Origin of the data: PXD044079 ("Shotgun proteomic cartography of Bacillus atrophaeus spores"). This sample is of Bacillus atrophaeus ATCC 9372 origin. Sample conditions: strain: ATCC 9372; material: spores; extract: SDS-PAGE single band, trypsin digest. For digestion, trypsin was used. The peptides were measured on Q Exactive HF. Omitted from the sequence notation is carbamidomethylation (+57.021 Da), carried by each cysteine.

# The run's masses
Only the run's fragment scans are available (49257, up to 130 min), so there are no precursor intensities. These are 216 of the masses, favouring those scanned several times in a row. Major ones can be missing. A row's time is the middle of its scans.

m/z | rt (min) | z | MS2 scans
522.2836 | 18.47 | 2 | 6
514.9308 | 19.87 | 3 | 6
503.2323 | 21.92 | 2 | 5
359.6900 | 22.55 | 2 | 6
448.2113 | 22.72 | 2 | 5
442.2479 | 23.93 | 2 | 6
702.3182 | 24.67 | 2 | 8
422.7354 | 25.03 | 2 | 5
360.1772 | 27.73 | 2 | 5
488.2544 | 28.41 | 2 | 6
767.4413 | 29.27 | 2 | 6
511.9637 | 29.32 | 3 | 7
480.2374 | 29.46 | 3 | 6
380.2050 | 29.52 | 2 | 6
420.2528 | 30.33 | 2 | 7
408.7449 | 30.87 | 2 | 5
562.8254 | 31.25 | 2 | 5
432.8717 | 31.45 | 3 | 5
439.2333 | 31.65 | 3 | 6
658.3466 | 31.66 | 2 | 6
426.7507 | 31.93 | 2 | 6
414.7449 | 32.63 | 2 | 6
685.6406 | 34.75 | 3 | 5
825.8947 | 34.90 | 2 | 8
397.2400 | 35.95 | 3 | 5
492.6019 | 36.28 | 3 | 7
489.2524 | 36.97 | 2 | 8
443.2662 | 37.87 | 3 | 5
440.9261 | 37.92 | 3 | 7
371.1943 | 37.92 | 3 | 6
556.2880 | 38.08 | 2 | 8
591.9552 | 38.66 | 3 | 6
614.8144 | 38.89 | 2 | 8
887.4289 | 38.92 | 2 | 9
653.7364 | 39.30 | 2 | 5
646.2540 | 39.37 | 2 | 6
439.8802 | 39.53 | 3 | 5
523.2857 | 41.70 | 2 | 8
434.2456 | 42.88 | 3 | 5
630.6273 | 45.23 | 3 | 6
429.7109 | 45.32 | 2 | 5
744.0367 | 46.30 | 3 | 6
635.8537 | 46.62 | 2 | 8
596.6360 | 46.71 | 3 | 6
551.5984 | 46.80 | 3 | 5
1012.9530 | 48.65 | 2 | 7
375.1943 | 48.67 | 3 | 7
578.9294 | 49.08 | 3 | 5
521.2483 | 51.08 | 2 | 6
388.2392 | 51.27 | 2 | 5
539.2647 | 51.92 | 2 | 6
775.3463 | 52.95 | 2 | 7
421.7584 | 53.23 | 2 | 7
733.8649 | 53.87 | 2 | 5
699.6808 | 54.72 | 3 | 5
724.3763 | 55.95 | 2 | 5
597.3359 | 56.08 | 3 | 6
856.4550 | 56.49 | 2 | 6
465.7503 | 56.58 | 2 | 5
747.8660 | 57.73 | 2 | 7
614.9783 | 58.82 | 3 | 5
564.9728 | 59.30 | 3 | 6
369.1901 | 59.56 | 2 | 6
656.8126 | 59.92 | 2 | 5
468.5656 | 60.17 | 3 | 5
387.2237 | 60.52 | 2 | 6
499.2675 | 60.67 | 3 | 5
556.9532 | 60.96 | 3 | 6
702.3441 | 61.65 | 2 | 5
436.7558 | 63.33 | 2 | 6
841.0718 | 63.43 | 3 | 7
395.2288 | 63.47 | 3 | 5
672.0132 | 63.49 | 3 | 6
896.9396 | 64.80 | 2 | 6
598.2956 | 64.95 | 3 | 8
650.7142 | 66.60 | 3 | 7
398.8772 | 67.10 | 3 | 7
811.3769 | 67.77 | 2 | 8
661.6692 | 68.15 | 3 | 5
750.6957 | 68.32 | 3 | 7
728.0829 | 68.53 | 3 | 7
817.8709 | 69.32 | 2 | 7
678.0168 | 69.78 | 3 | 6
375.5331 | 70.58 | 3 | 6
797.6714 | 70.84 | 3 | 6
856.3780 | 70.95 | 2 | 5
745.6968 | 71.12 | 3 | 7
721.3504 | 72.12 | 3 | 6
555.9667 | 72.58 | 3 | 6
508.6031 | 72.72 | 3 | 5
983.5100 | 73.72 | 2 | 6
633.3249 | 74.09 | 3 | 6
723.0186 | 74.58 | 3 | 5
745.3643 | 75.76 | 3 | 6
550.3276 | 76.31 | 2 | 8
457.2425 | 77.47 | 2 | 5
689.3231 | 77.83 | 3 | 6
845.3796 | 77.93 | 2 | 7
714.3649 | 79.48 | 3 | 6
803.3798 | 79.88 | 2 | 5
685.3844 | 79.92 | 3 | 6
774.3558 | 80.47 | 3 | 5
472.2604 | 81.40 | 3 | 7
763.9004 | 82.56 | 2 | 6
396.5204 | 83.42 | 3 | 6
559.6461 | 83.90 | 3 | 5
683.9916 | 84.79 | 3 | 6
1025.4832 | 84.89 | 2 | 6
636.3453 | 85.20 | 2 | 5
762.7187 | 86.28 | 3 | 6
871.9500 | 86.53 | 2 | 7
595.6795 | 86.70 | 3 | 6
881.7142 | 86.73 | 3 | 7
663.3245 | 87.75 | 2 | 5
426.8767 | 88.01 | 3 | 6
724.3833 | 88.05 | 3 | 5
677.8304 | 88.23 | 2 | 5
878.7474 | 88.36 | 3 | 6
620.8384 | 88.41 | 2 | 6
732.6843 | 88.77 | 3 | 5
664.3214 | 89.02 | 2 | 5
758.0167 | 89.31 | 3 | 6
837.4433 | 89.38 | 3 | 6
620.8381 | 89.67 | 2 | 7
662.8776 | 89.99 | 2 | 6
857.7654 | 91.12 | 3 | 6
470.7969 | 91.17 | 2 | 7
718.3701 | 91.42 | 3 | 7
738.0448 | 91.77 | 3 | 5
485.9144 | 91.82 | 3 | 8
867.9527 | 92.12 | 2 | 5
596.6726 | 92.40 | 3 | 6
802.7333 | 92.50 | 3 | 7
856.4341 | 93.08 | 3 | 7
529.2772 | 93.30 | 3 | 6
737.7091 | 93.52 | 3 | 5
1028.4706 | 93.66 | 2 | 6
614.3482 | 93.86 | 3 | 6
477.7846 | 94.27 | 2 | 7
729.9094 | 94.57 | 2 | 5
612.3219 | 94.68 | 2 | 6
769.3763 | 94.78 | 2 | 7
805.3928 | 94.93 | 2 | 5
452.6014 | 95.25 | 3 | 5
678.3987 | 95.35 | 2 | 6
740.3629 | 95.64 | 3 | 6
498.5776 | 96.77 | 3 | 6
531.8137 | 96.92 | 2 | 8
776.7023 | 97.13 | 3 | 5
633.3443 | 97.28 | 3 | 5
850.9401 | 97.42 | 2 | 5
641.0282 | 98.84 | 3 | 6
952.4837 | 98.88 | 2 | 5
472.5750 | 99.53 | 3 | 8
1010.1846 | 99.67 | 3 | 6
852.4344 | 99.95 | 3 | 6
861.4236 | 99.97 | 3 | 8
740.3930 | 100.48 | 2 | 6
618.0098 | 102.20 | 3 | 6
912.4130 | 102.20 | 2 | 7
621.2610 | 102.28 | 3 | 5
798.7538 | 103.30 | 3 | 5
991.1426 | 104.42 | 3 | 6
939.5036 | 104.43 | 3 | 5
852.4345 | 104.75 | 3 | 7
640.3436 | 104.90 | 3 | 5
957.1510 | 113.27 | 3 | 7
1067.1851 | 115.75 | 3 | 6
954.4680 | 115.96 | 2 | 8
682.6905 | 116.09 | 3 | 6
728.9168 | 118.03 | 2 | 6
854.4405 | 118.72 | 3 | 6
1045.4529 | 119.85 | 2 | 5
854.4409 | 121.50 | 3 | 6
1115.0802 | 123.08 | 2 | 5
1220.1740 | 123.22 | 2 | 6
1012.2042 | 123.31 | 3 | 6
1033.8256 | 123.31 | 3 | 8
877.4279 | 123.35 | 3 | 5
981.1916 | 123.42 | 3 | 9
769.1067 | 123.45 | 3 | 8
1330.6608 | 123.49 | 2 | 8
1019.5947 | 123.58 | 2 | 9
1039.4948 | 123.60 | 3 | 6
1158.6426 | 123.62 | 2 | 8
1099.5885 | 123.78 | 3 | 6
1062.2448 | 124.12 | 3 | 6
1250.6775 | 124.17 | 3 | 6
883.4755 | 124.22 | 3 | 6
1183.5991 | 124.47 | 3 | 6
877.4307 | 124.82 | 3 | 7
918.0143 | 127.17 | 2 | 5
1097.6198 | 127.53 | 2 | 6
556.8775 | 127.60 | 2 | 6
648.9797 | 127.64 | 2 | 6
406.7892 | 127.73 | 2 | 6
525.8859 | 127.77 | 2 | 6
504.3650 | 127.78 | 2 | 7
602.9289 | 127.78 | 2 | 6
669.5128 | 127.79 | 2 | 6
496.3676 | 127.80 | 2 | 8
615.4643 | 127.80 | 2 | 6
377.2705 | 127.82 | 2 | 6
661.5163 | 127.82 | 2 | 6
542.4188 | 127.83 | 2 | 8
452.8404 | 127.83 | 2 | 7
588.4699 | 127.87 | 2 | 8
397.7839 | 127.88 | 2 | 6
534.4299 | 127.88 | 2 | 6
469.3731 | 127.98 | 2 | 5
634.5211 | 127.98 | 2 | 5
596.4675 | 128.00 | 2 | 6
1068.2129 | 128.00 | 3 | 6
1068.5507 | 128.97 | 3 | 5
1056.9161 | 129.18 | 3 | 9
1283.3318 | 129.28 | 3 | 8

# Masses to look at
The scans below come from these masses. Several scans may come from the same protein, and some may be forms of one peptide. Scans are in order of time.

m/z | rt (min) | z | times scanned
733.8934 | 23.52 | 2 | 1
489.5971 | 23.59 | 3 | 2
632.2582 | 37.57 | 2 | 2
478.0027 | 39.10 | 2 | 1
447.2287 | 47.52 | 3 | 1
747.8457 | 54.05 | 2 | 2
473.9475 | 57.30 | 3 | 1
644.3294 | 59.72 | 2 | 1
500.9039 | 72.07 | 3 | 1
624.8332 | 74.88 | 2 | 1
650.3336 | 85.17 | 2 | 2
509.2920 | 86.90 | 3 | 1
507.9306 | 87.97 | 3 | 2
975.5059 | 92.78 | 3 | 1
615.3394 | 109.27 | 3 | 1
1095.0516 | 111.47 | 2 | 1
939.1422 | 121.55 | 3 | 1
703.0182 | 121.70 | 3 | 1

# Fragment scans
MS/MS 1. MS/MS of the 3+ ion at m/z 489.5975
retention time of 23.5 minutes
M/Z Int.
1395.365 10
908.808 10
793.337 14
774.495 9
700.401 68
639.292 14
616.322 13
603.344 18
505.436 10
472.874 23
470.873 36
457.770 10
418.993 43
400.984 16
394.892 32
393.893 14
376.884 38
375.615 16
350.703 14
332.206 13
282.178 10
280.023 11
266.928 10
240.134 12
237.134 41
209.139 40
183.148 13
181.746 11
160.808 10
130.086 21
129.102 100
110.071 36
Peaks accounted for: 129.10 = y(1)-H2O, 700.40 = y(7), 237.13 = b(2), 209.14 = a(2), 110.07 = imm. H, 130.09 = y(1)-NH3, 603.34 = y(6), 350.70 = y(7)++, 639.29 = b(5), 616.32 = b(11)-H2O++, 332.21 = b(3)-H2O
Likeliest peptide: HVLCEKPLASNAK (90%)
Protein: Enzyme involved in biofilm formation (BATR1942_13405, A0ABM5M0D0)

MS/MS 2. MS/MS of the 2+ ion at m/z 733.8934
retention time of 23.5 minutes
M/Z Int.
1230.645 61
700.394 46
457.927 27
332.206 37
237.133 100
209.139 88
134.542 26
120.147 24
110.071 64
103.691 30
Peaks accounted for: 237.13 = b(2), 209.14 = a(2), 110.07 = imm. H, 1230.65 = y(11), 700.39 = y(7), 332.21 = b(3)-H2O
Likeliest peptide: HVLCEKPLASNAK (60%)
Protein: Enzyme involved in biofilm formation (BATR1942_13405, A0ABM5M0D0), if the peptide is right

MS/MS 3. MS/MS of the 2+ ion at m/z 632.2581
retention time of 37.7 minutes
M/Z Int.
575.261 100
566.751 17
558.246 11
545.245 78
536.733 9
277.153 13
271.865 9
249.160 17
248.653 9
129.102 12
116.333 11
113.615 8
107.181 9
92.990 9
Peaks accounted for: none
Likeliest peptide: no confident match

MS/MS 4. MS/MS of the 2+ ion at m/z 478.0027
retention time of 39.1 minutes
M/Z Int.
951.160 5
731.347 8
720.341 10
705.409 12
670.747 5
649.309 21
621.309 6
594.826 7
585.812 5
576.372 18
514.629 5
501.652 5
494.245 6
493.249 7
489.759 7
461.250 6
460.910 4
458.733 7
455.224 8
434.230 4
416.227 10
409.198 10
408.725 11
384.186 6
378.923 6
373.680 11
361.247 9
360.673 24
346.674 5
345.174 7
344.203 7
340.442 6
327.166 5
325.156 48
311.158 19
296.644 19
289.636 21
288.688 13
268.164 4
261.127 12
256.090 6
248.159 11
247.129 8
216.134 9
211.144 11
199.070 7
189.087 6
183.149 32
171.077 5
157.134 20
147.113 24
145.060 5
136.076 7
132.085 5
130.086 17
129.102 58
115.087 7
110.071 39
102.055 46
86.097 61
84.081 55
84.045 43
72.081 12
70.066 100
Peaks accounted for: none
Likeliest peptide: unknown

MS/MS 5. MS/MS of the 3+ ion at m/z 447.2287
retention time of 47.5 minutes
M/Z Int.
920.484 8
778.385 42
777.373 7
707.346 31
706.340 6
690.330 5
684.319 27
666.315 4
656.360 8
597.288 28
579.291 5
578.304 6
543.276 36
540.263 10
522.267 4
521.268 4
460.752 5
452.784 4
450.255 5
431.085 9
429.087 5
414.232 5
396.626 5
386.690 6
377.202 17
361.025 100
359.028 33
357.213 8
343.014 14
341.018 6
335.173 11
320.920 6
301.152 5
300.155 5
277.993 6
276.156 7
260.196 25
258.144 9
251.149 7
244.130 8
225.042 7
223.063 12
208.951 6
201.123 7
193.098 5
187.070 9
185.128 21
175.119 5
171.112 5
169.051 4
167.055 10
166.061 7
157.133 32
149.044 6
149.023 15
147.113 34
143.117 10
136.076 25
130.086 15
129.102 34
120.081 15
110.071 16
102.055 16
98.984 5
Peaks accounted for: 543.28 = b(5), 147.11 = y(1), 129.10 = y(1)-H2O, 597.29 = y(5), 684.32 = y(6), 136.08 = imm. Y, 377.20 = y(3), 102.06 = imm. E, 130.09 = y(1)-NH3, 540.26 = y(4), 258.14 = y(2)-H2O, 656.36 = b(6), 357.21 = b(3), 244.13 = b(2), 276.16 = y(2), 414.23 = b(4), 300.16 = IGE internal
Likeliest peptide: KDIGELSGYTEK (99%)
Protein: Proton/glutamate symport protein (BATR1942_19815, A0ABM5M416)

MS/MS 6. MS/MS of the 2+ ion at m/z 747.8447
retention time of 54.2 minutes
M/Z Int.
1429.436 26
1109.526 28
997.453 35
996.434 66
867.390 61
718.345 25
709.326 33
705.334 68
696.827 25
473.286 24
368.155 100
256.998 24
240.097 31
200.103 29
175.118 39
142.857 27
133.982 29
Peaks accounted for: 368.16 = b(3)-H2O, 996.43 = y(9), 867.39 = y(8), 175.12 = y(1), 709.33 = y(6), 240.10 = b(2)-H2O, 1109.53 = y(10)
Likeliest peptide: EQQLESAGNTFDR (90%)
Protein: Enzyme involved in biofilm formation (BATR1942_13405, A0ABM5M0D0)

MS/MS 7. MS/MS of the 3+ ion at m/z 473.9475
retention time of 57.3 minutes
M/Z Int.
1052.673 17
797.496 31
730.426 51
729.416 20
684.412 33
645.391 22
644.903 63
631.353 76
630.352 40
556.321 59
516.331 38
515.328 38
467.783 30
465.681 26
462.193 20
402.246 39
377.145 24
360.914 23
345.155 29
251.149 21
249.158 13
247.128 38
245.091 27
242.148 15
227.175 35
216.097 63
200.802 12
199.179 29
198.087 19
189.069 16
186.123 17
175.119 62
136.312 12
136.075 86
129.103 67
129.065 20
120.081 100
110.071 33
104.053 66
Peaks accounted for: 104.05 = imm. M, 644.90 = y(12)++, 175.12 = y(1), 556.32 = y(5), 110.07 = imm. H, 684.41 = y(6), 797.50 = y(7), 467.78 = y(8)++, 189.07 = b(2), 242.15 = GLA internal
Likeliest peptide: MGLALHLKPAVNR (99%)
Protein: Probable licABCH operon regulator (BATR1942_17255, A0ABM5M2B9)

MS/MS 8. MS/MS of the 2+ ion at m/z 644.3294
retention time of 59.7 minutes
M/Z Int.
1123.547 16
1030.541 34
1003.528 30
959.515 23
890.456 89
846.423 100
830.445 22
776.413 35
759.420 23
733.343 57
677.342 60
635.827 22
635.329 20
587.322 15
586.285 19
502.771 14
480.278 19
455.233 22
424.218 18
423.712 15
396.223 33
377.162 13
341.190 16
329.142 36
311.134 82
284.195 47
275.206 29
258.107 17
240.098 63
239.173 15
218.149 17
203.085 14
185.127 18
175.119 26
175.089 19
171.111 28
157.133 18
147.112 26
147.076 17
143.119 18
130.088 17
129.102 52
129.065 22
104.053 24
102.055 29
Peaks accounted for: 846.42 = y(7), 311.13 = b(3)-H2O, 240.10 = b(2)-H2O, 733.34 = y(6), 129.10 = y(1)-H2O, 329.14 = b(3), 1030.54 = y(9), 102.06 = a(1), 147.11 = y(1), 104.05 = imm. M, 959.52 = y(8), 635.83 = p-H2O++ isotope, 455.23 = y(4), 635.33 = p-H2O++, 586.29 = y(5), 157.13 = AI-CO internal, 185.13 = AI internal, 424.22 = b(4)-H2O, 130.09 = y(1)-NH3, 258.11 = b(2), 1123.55 = b(10)-H2O, 341.19 = y(3), 423.71 = y(7)++
Likeliest peptide: EQAILFMNHGK (99%)
Protein: Enzyme involved in biofilm formation (BATR1942_13405, A0ABM5M0D0)

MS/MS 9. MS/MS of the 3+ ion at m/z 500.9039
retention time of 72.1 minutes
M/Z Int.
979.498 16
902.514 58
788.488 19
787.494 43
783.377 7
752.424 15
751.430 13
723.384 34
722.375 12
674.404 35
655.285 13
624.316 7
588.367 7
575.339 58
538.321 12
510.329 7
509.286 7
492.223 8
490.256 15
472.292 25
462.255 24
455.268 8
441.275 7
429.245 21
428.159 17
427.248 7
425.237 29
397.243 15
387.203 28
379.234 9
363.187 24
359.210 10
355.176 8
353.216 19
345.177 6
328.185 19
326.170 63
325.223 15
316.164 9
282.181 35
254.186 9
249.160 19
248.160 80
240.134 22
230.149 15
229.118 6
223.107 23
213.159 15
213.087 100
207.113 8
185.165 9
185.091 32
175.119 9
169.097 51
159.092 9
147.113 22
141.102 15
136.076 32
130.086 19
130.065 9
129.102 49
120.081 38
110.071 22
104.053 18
Peaks accounted for: 120.08 = imm. F, 136.08 = imm. Y, 104.05 = imm. M, 979.50 = y(8), 490.26 = y(8)++, 655.29 = y(5), 175.12 = y(1), 492.22 = y(4), 783.38 = y(6)
Likeliest peptide: MNFEPVKYDMAR (90%)
Protein: Uncharacterized N-acetyltransferase BATR1942_05340 (BATR1942_05340, A0ABM5LVW8)

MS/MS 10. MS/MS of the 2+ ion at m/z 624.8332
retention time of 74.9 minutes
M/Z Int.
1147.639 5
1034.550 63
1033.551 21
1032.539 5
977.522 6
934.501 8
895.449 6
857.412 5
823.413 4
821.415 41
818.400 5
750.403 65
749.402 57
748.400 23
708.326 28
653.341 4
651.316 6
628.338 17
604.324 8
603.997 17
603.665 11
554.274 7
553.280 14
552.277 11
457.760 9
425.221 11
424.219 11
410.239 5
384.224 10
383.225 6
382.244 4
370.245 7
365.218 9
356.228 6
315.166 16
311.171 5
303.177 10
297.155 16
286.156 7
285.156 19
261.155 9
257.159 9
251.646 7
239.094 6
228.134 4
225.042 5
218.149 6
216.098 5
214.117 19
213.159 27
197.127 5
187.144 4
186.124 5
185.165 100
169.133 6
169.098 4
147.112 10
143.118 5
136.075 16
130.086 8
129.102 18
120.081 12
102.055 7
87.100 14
Peaks accounted for: 821.42 = y(8), 708.33 = y(7), 214.12 = b(2), 129.10 = y(1)-H2O, 297.16 = b(3)-H2O, 315.17 = b(3), 120.08 = imm. F, 147.11 = y(1), 365.22 = y(3), 130.09 = y(1)-NH3, 934.50 = y(9), 651.32 = y(6), 218.15 = y(2), 410.24 = b(4)-H2O, 186.12 = a(2), 228.13 = LGG internal
Likeliest peptide: VNTILGGNDFAK (99%)
Protein: Probable licABCH operon regulator (BATR1942_17255, A0ABM5M2B9)

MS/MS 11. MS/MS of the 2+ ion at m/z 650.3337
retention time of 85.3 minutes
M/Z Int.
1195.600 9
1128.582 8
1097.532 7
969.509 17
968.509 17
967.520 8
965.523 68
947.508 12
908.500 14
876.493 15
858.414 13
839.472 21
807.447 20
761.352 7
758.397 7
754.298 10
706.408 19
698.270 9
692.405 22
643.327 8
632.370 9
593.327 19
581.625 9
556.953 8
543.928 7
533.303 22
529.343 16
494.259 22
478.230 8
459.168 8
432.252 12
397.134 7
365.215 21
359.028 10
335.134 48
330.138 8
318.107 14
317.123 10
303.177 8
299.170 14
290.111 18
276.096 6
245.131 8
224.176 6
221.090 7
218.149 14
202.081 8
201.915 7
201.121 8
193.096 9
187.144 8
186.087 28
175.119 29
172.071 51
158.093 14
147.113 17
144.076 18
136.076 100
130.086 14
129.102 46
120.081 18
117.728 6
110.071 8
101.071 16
Peaks accounted for: 136.08 = imm. Y, 965.52 = y(9), 172.07 = b(2), 335.13 = b(3), 129.10 = y(1)-H2O, 494.26 = y(4), 365.22 = y(3), 807.45 = y(7), 593.33 = y(5), 706.41 = y(6), 120.08 = imm. F, 144.08 = a(2), 147.11 = y(1), 318.11 = b(3)-NH3, 218.15 = y(2), 908.50 = y(8), 130.09 = y(1)-NH3, 947.51 = y(9)-H2O, 317.12 = b(3)-H2O, 193.10 = GY-CO internal, 1128.58 = y(10), 201.12 = y(2)-NH3, 221.09 = GY internal
Likeliest peptide: NGYGTTLVEFAK (99%)
Protein: Uncharacterized N-acetyltransferase BATR1942_05340 (BATR1942_05340, A0ABM5LVW8)

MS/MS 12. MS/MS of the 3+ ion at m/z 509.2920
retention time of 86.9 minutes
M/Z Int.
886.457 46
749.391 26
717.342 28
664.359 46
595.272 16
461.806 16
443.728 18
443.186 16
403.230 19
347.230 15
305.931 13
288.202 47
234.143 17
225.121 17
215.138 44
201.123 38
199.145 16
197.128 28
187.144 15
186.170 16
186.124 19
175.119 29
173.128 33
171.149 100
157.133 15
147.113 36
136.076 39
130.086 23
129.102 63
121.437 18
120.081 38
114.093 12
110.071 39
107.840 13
Peaks accounted for: 171.15 = a(2), 129.10 = y(1)-H2O, 664.36 = y(12)++, 886.46 = y(8), 110.07 = imm. H, 147.11 = y(1), 749.39 = y(7), 130.09 = y(1)-NH3, 443.73 = y(8)++, 234.14 = y(2), 199.15 = b(2), 347.23 = y(3)
Likeliest peptide: VVSLLQHVTSDLSK (90%)
Protein: Heat-inducible transcription repressor HrcA (hrcA, A0ABM5LZ29)

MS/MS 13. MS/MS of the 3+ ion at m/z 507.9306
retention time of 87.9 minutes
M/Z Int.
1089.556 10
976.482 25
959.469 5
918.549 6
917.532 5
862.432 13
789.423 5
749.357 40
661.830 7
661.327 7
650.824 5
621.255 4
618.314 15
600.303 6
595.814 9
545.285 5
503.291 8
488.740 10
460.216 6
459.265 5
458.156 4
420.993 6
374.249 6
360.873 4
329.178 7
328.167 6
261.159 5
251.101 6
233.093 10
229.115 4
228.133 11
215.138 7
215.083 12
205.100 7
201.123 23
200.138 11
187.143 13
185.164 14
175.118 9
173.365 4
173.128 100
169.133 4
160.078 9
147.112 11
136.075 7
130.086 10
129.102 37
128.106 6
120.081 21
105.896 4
Peaks accounted for: 173.13 = a(2), 749.36 = y(6), 129.10 = y(1)-H2O, 976.48 = y(8), 201.12 = b(2), 618.31 = y(5), 187.14 = TL-CO internal, 862.43 = y(7), 215.08 = MT-H2O internal, 228.13 = LN internal, 147.11 = y(1), 200.14 = LN-CO internal, 233.09 = MT internal, 488.74 = y(8)++, 130.09 = y(1)-NH3, 1089.56 = y(9), 595.81 = y(10)++, 503.29 = y(4), 661.83 = y(11)++ isotope, 661.33 = y(11)++, 205.10 = MT-CO internal, 215.14 = TL internal, 329.18 = TLN internal, 460.22 = MTLN internal, 374.25 = y(3), 600.30 = y(5)-H2O, 959.47 = y(8)-NH3, 545.29 = y(9)++
Likeliest peptide: SLMTLNIMDEARK (99%)
Protein: Enzyme involved in biofilm formation (BATR1942_13405, A0ABM5M0D0)

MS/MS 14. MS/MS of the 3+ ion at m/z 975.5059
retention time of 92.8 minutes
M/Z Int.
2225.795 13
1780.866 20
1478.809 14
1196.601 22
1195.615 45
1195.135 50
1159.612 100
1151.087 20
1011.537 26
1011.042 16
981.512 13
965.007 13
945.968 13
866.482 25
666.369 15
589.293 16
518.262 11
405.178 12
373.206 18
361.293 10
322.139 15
Peaks accounted for: 1159.61 = y(21)++, 1195.14 = y(22)++, 1011.54 = y(18)++ isotope, 866.48 = y(7), 1151.09 = y(21)-NH3++, 373.21 = b(4), 589.29 = b(6)-H2O, 1011.04 = y(18)++, 322.14 = SYA internal, 666.37 = y(5), 1478.81 = y(13), 981.51 = y(8), 945.97 = y(17)-NH3++, 518.26 = b(5)-H2O
Likeliest peptide: IATSYAPAEIQGEDGTIILDTVHRPEK (90%)
Protein: Enzyme involved in biofilm formation (BATR1942_13405, A0ABM5M0D0)

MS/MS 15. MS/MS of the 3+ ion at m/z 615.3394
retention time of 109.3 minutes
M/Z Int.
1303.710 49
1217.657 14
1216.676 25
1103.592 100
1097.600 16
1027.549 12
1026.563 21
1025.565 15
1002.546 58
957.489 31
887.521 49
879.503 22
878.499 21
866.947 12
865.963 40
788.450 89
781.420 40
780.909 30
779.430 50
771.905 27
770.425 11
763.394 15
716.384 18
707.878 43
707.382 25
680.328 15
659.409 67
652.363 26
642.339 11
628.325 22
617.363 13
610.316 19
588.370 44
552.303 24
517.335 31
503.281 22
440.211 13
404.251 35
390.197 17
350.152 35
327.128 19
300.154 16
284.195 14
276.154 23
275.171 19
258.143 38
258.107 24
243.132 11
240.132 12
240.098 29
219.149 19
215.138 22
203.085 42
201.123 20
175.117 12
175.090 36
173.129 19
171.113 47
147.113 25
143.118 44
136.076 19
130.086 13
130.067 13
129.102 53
Peaks accounted for: 1103.59 = y(10), 788.45 = y(7), 659.41 = y(6), 1002.55 = y(9), 129.10 = y(1)-H2O, 887.52 = y(8), 1303.71 = y(12), 171.11 = b(2), 143.12 = a(2), 588.37 = y(5), 707.88 = y(13)-NH3++, 865.96 = y(16)++, 258.14 = y(2)-H2O, 404.25 = y(3), 517.34 = y(4), 957.49 = b(9), 780.91 = y(14)++, 240.10 = EQ-H2O internal, 771.91 = y(14)-H2O++, 652.36 = y(12)++, 707.38 = y(13)-H2O++, 1216.68 = y(11), 147.11 = y(1), 258.11 = EQ internal, 552.30 = y(10)++, 276.15 = y(2), 628.33 = b(6), 215.14 = LT internal, 201.12 = SL internal, 610.32 = b(6)-H2O, 173.13 = SL-CO internal, 716.38 = y(13)++, 300.15 = GIE internal, 284.20 = b(3), 130.09 = y(1)-NH3, 130.07 = y(2)-NH3++, 243.13 = IE internal
Likeliest peptide: IGIEQSLTDVEAALKEK (99%)
Protein: UPF0180 protein BATR1942_04865 (BATR1942_04865, A0ABM5LVP8)

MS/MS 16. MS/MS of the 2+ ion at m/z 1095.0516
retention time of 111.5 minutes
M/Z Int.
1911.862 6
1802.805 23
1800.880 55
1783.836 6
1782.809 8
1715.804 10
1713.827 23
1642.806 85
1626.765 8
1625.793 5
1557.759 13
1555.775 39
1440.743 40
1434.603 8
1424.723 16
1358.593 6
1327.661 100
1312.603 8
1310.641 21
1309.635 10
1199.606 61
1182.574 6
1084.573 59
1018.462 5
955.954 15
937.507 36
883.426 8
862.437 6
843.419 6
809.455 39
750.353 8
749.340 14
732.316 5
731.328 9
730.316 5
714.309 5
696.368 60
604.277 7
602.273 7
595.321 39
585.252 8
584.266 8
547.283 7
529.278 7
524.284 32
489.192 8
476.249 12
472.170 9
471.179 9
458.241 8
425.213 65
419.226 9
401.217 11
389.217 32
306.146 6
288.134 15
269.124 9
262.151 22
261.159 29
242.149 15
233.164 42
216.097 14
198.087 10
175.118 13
Peaks accounted for: 1327.66 = y(11), 1642.81 = y(14), 425.21 = y(3), 1199.61 = y(10), 696.37 = y(6), 1084.57 = y(9), 1800.88 = y(16), 233.16 = a(2), 1440.74 = y(12), 809.46 = y(7), 595.32 = y(5), 1555.78 = y(13), 937.51 = y(8), 524.28 = y(4), 389.22 = b(3), 261.16 = b(2), 1713.83 = y(15), 262.15 = y(2), 1310.64 = y(11)-NH3, 955.95 = y(17)-H2O++, 242.15 = LQ internal, 749.34 = b(7), 216.10 = QS internal, 175.12 = y(1), 476.25 = b(4), 1309.64 = y(11)-H2O, 198.09 = QS-H2O internal, 731.33 = b(7)-H2O, 458.24 = b(4)-H2O, 547.28 = b(5), 529.28 = b(5)-H2O, 1182.57 = y(10)-NH3, 862.44 = b(8), 1783.84 = y(16)-NH3, 1625.79 = y(14)-NH3, 732.32 = b(7)-NH3
Likeliest peptide: FLQSASDIQDFQLTAVYSR (99%)
Protein: Enzyme involved in biofilm formation (BATR1942_13405, A0ABM5M0D0)

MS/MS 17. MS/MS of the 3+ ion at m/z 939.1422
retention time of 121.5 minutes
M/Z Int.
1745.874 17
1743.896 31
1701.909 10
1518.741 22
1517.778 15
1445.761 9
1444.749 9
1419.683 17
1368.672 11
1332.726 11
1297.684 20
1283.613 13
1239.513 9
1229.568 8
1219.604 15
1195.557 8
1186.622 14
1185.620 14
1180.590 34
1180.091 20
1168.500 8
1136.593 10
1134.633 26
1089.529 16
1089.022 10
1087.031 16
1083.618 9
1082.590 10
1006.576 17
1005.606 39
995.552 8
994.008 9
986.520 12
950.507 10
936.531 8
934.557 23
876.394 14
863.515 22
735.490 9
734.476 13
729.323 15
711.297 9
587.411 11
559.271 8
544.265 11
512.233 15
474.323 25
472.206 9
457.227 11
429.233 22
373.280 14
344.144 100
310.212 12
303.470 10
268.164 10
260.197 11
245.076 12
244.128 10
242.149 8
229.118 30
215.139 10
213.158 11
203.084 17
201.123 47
Peaks accounted for: 344.14 = b(3), 201.12 = a(2), 1005.61 = y(9), 1180.59 = y(21)++ isotope, 1743.90 = y(15), 229.12 = b(2), 1134.63 = y(10), 474.32 = y(4), 934.56 = y(8), 863.52 = y(7), 429.23 = a(4), 1180.09 = y(21)++, 1297.68 = y(11), 203.08 = AM internal, 1087.03 = y(19)++, 373.28 = y(3), 734.48 = y(6), 245.08 = ED internal, 587.41 = y(5), 260.20 = y(2), 544.27 = b(5), 457.23 = b(4), 215.14 = IT internal, 1136.59 = y(20)++, 244.13 = DK internal, 1445.76 = y(12) isotope, 994.01 = y(17)++, 1444.75 = y(12)
Likeliest peptide: VEDISVADDKPAMFYEAAEFITLIK (99%)
Protein: Enzyme involved in biofilm formation (BATR1942_13405, A0ABM5M0D0)

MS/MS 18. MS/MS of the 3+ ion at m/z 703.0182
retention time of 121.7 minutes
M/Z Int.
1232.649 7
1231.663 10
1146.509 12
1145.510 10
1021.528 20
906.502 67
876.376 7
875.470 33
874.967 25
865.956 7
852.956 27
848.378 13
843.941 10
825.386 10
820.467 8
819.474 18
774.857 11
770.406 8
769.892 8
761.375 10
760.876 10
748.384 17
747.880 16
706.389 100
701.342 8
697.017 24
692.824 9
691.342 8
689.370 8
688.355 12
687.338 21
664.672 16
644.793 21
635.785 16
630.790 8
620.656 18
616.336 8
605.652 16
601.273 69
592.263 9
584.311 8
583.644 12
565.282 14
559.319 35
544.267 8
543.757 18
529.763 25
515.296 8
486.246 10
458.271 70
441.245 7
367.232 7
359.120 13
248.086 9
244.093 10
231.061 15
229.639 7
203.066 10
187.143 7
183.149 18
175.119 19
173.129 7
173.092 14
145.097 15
Peaks accounted for: none
Likeliest peptide: unknown

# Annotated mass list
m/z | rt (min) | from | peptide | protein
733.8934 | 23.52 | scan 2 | HVLCEKPLASNAK (uncertain) | Enzyme involved in biofilm formation (A0ABM5M0D0), if the peptide is right
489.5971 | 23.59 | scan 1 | HVLCEKPLASNAK | Enzyme involved in biofilm formation (A0ABM5M0D0)
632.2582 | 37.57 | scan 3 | no label | -
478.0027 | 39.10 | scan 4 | no label | -
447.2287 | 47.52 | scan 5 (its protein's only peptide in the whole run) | KDIGELSGYTEK | Proton/glutamate symport protein (A0ABM5M416) (rests on one peptide)
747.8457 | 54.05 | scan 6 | EQQLESAGNTFDR | Enzyme involved in biofilm formation (A0ABM5M0D0)
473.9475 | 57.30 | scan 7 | MGLALHLKPAVNR | Probable licABCH operon regulator (A0ABM5M2B9)
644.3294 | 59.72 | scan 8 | EQAILFMNHGK | Enzyme involved in biofilm formation (A0ABM5M0D0)
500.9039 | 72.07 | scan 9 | MNFEPVKYDMAR | Uncharacterized N-acetyltransferase BATR1942_05340 (A0ABM5LVW8)
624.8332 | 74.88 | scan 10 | VNTILGGNDFAK | Probable licABCH operon regulator (A0ABM5M2B9)
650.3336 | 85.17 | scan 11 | NGYGTTLVEFAK | Uncharacterized N-acetyltransferase BATR1942_05340 (A0ABM5LVW8)
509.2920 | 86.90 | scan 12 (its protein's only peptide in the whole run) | VVSLLQHVTSDLSK | hrcA (rests on one peptide)
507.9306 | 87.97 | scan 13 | SLMTLNIMDEARK | Enzyme involved in biofilm formation (A0ABM5M0D0)
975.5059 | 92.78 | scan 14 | IATSYAPAEIQGEDGTIILDTVHRPEK | Enzyme involved in biofilm formation (A0ABM5M0D0)
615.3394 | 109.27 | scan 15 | IGIEQSLTDVEAALKEK | UPF0180 protein BATR1942_04865 (A0ABM5LVP8)
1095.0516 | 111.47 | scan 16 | FLQSASDIQDFQLTAVYSR | Enzyme involved in biofilm formation (A0ABM5M0D0)
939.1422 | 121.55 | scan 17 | VEDISVADDKPAMFYEAAEFITLIK | Enzyme involved in biofilm formation (A0ABM5M0D0)
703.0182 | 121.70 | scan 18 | no label | -

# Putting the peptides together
- Scans 1, 6, 8, 13, 14, 16 and 17: 7 peptides of Enzyme involved in biofilm formation (BATR1942_13405, A0ABM5M0D0). These scans cover residues 16-34, 78-101, 231-257 and 267-317 of its 327 residues. Scan 2 may belong here too.
- Scans 7 and 10: 2 peptides of Probable licABCH operon regulator (BATR1942_17255, A0ABM5M2B9). These scans cover residues 330-342 and 476-487 of its 643 residues.
- Scans 9 and 11: 2 peptides of Uncharacterized N-acetyltransferase BATR1942_05340 (BATR1942_05340, A0ABM5LVW8). These scans cover residues 94-105 and 126-137 of its 160 residues.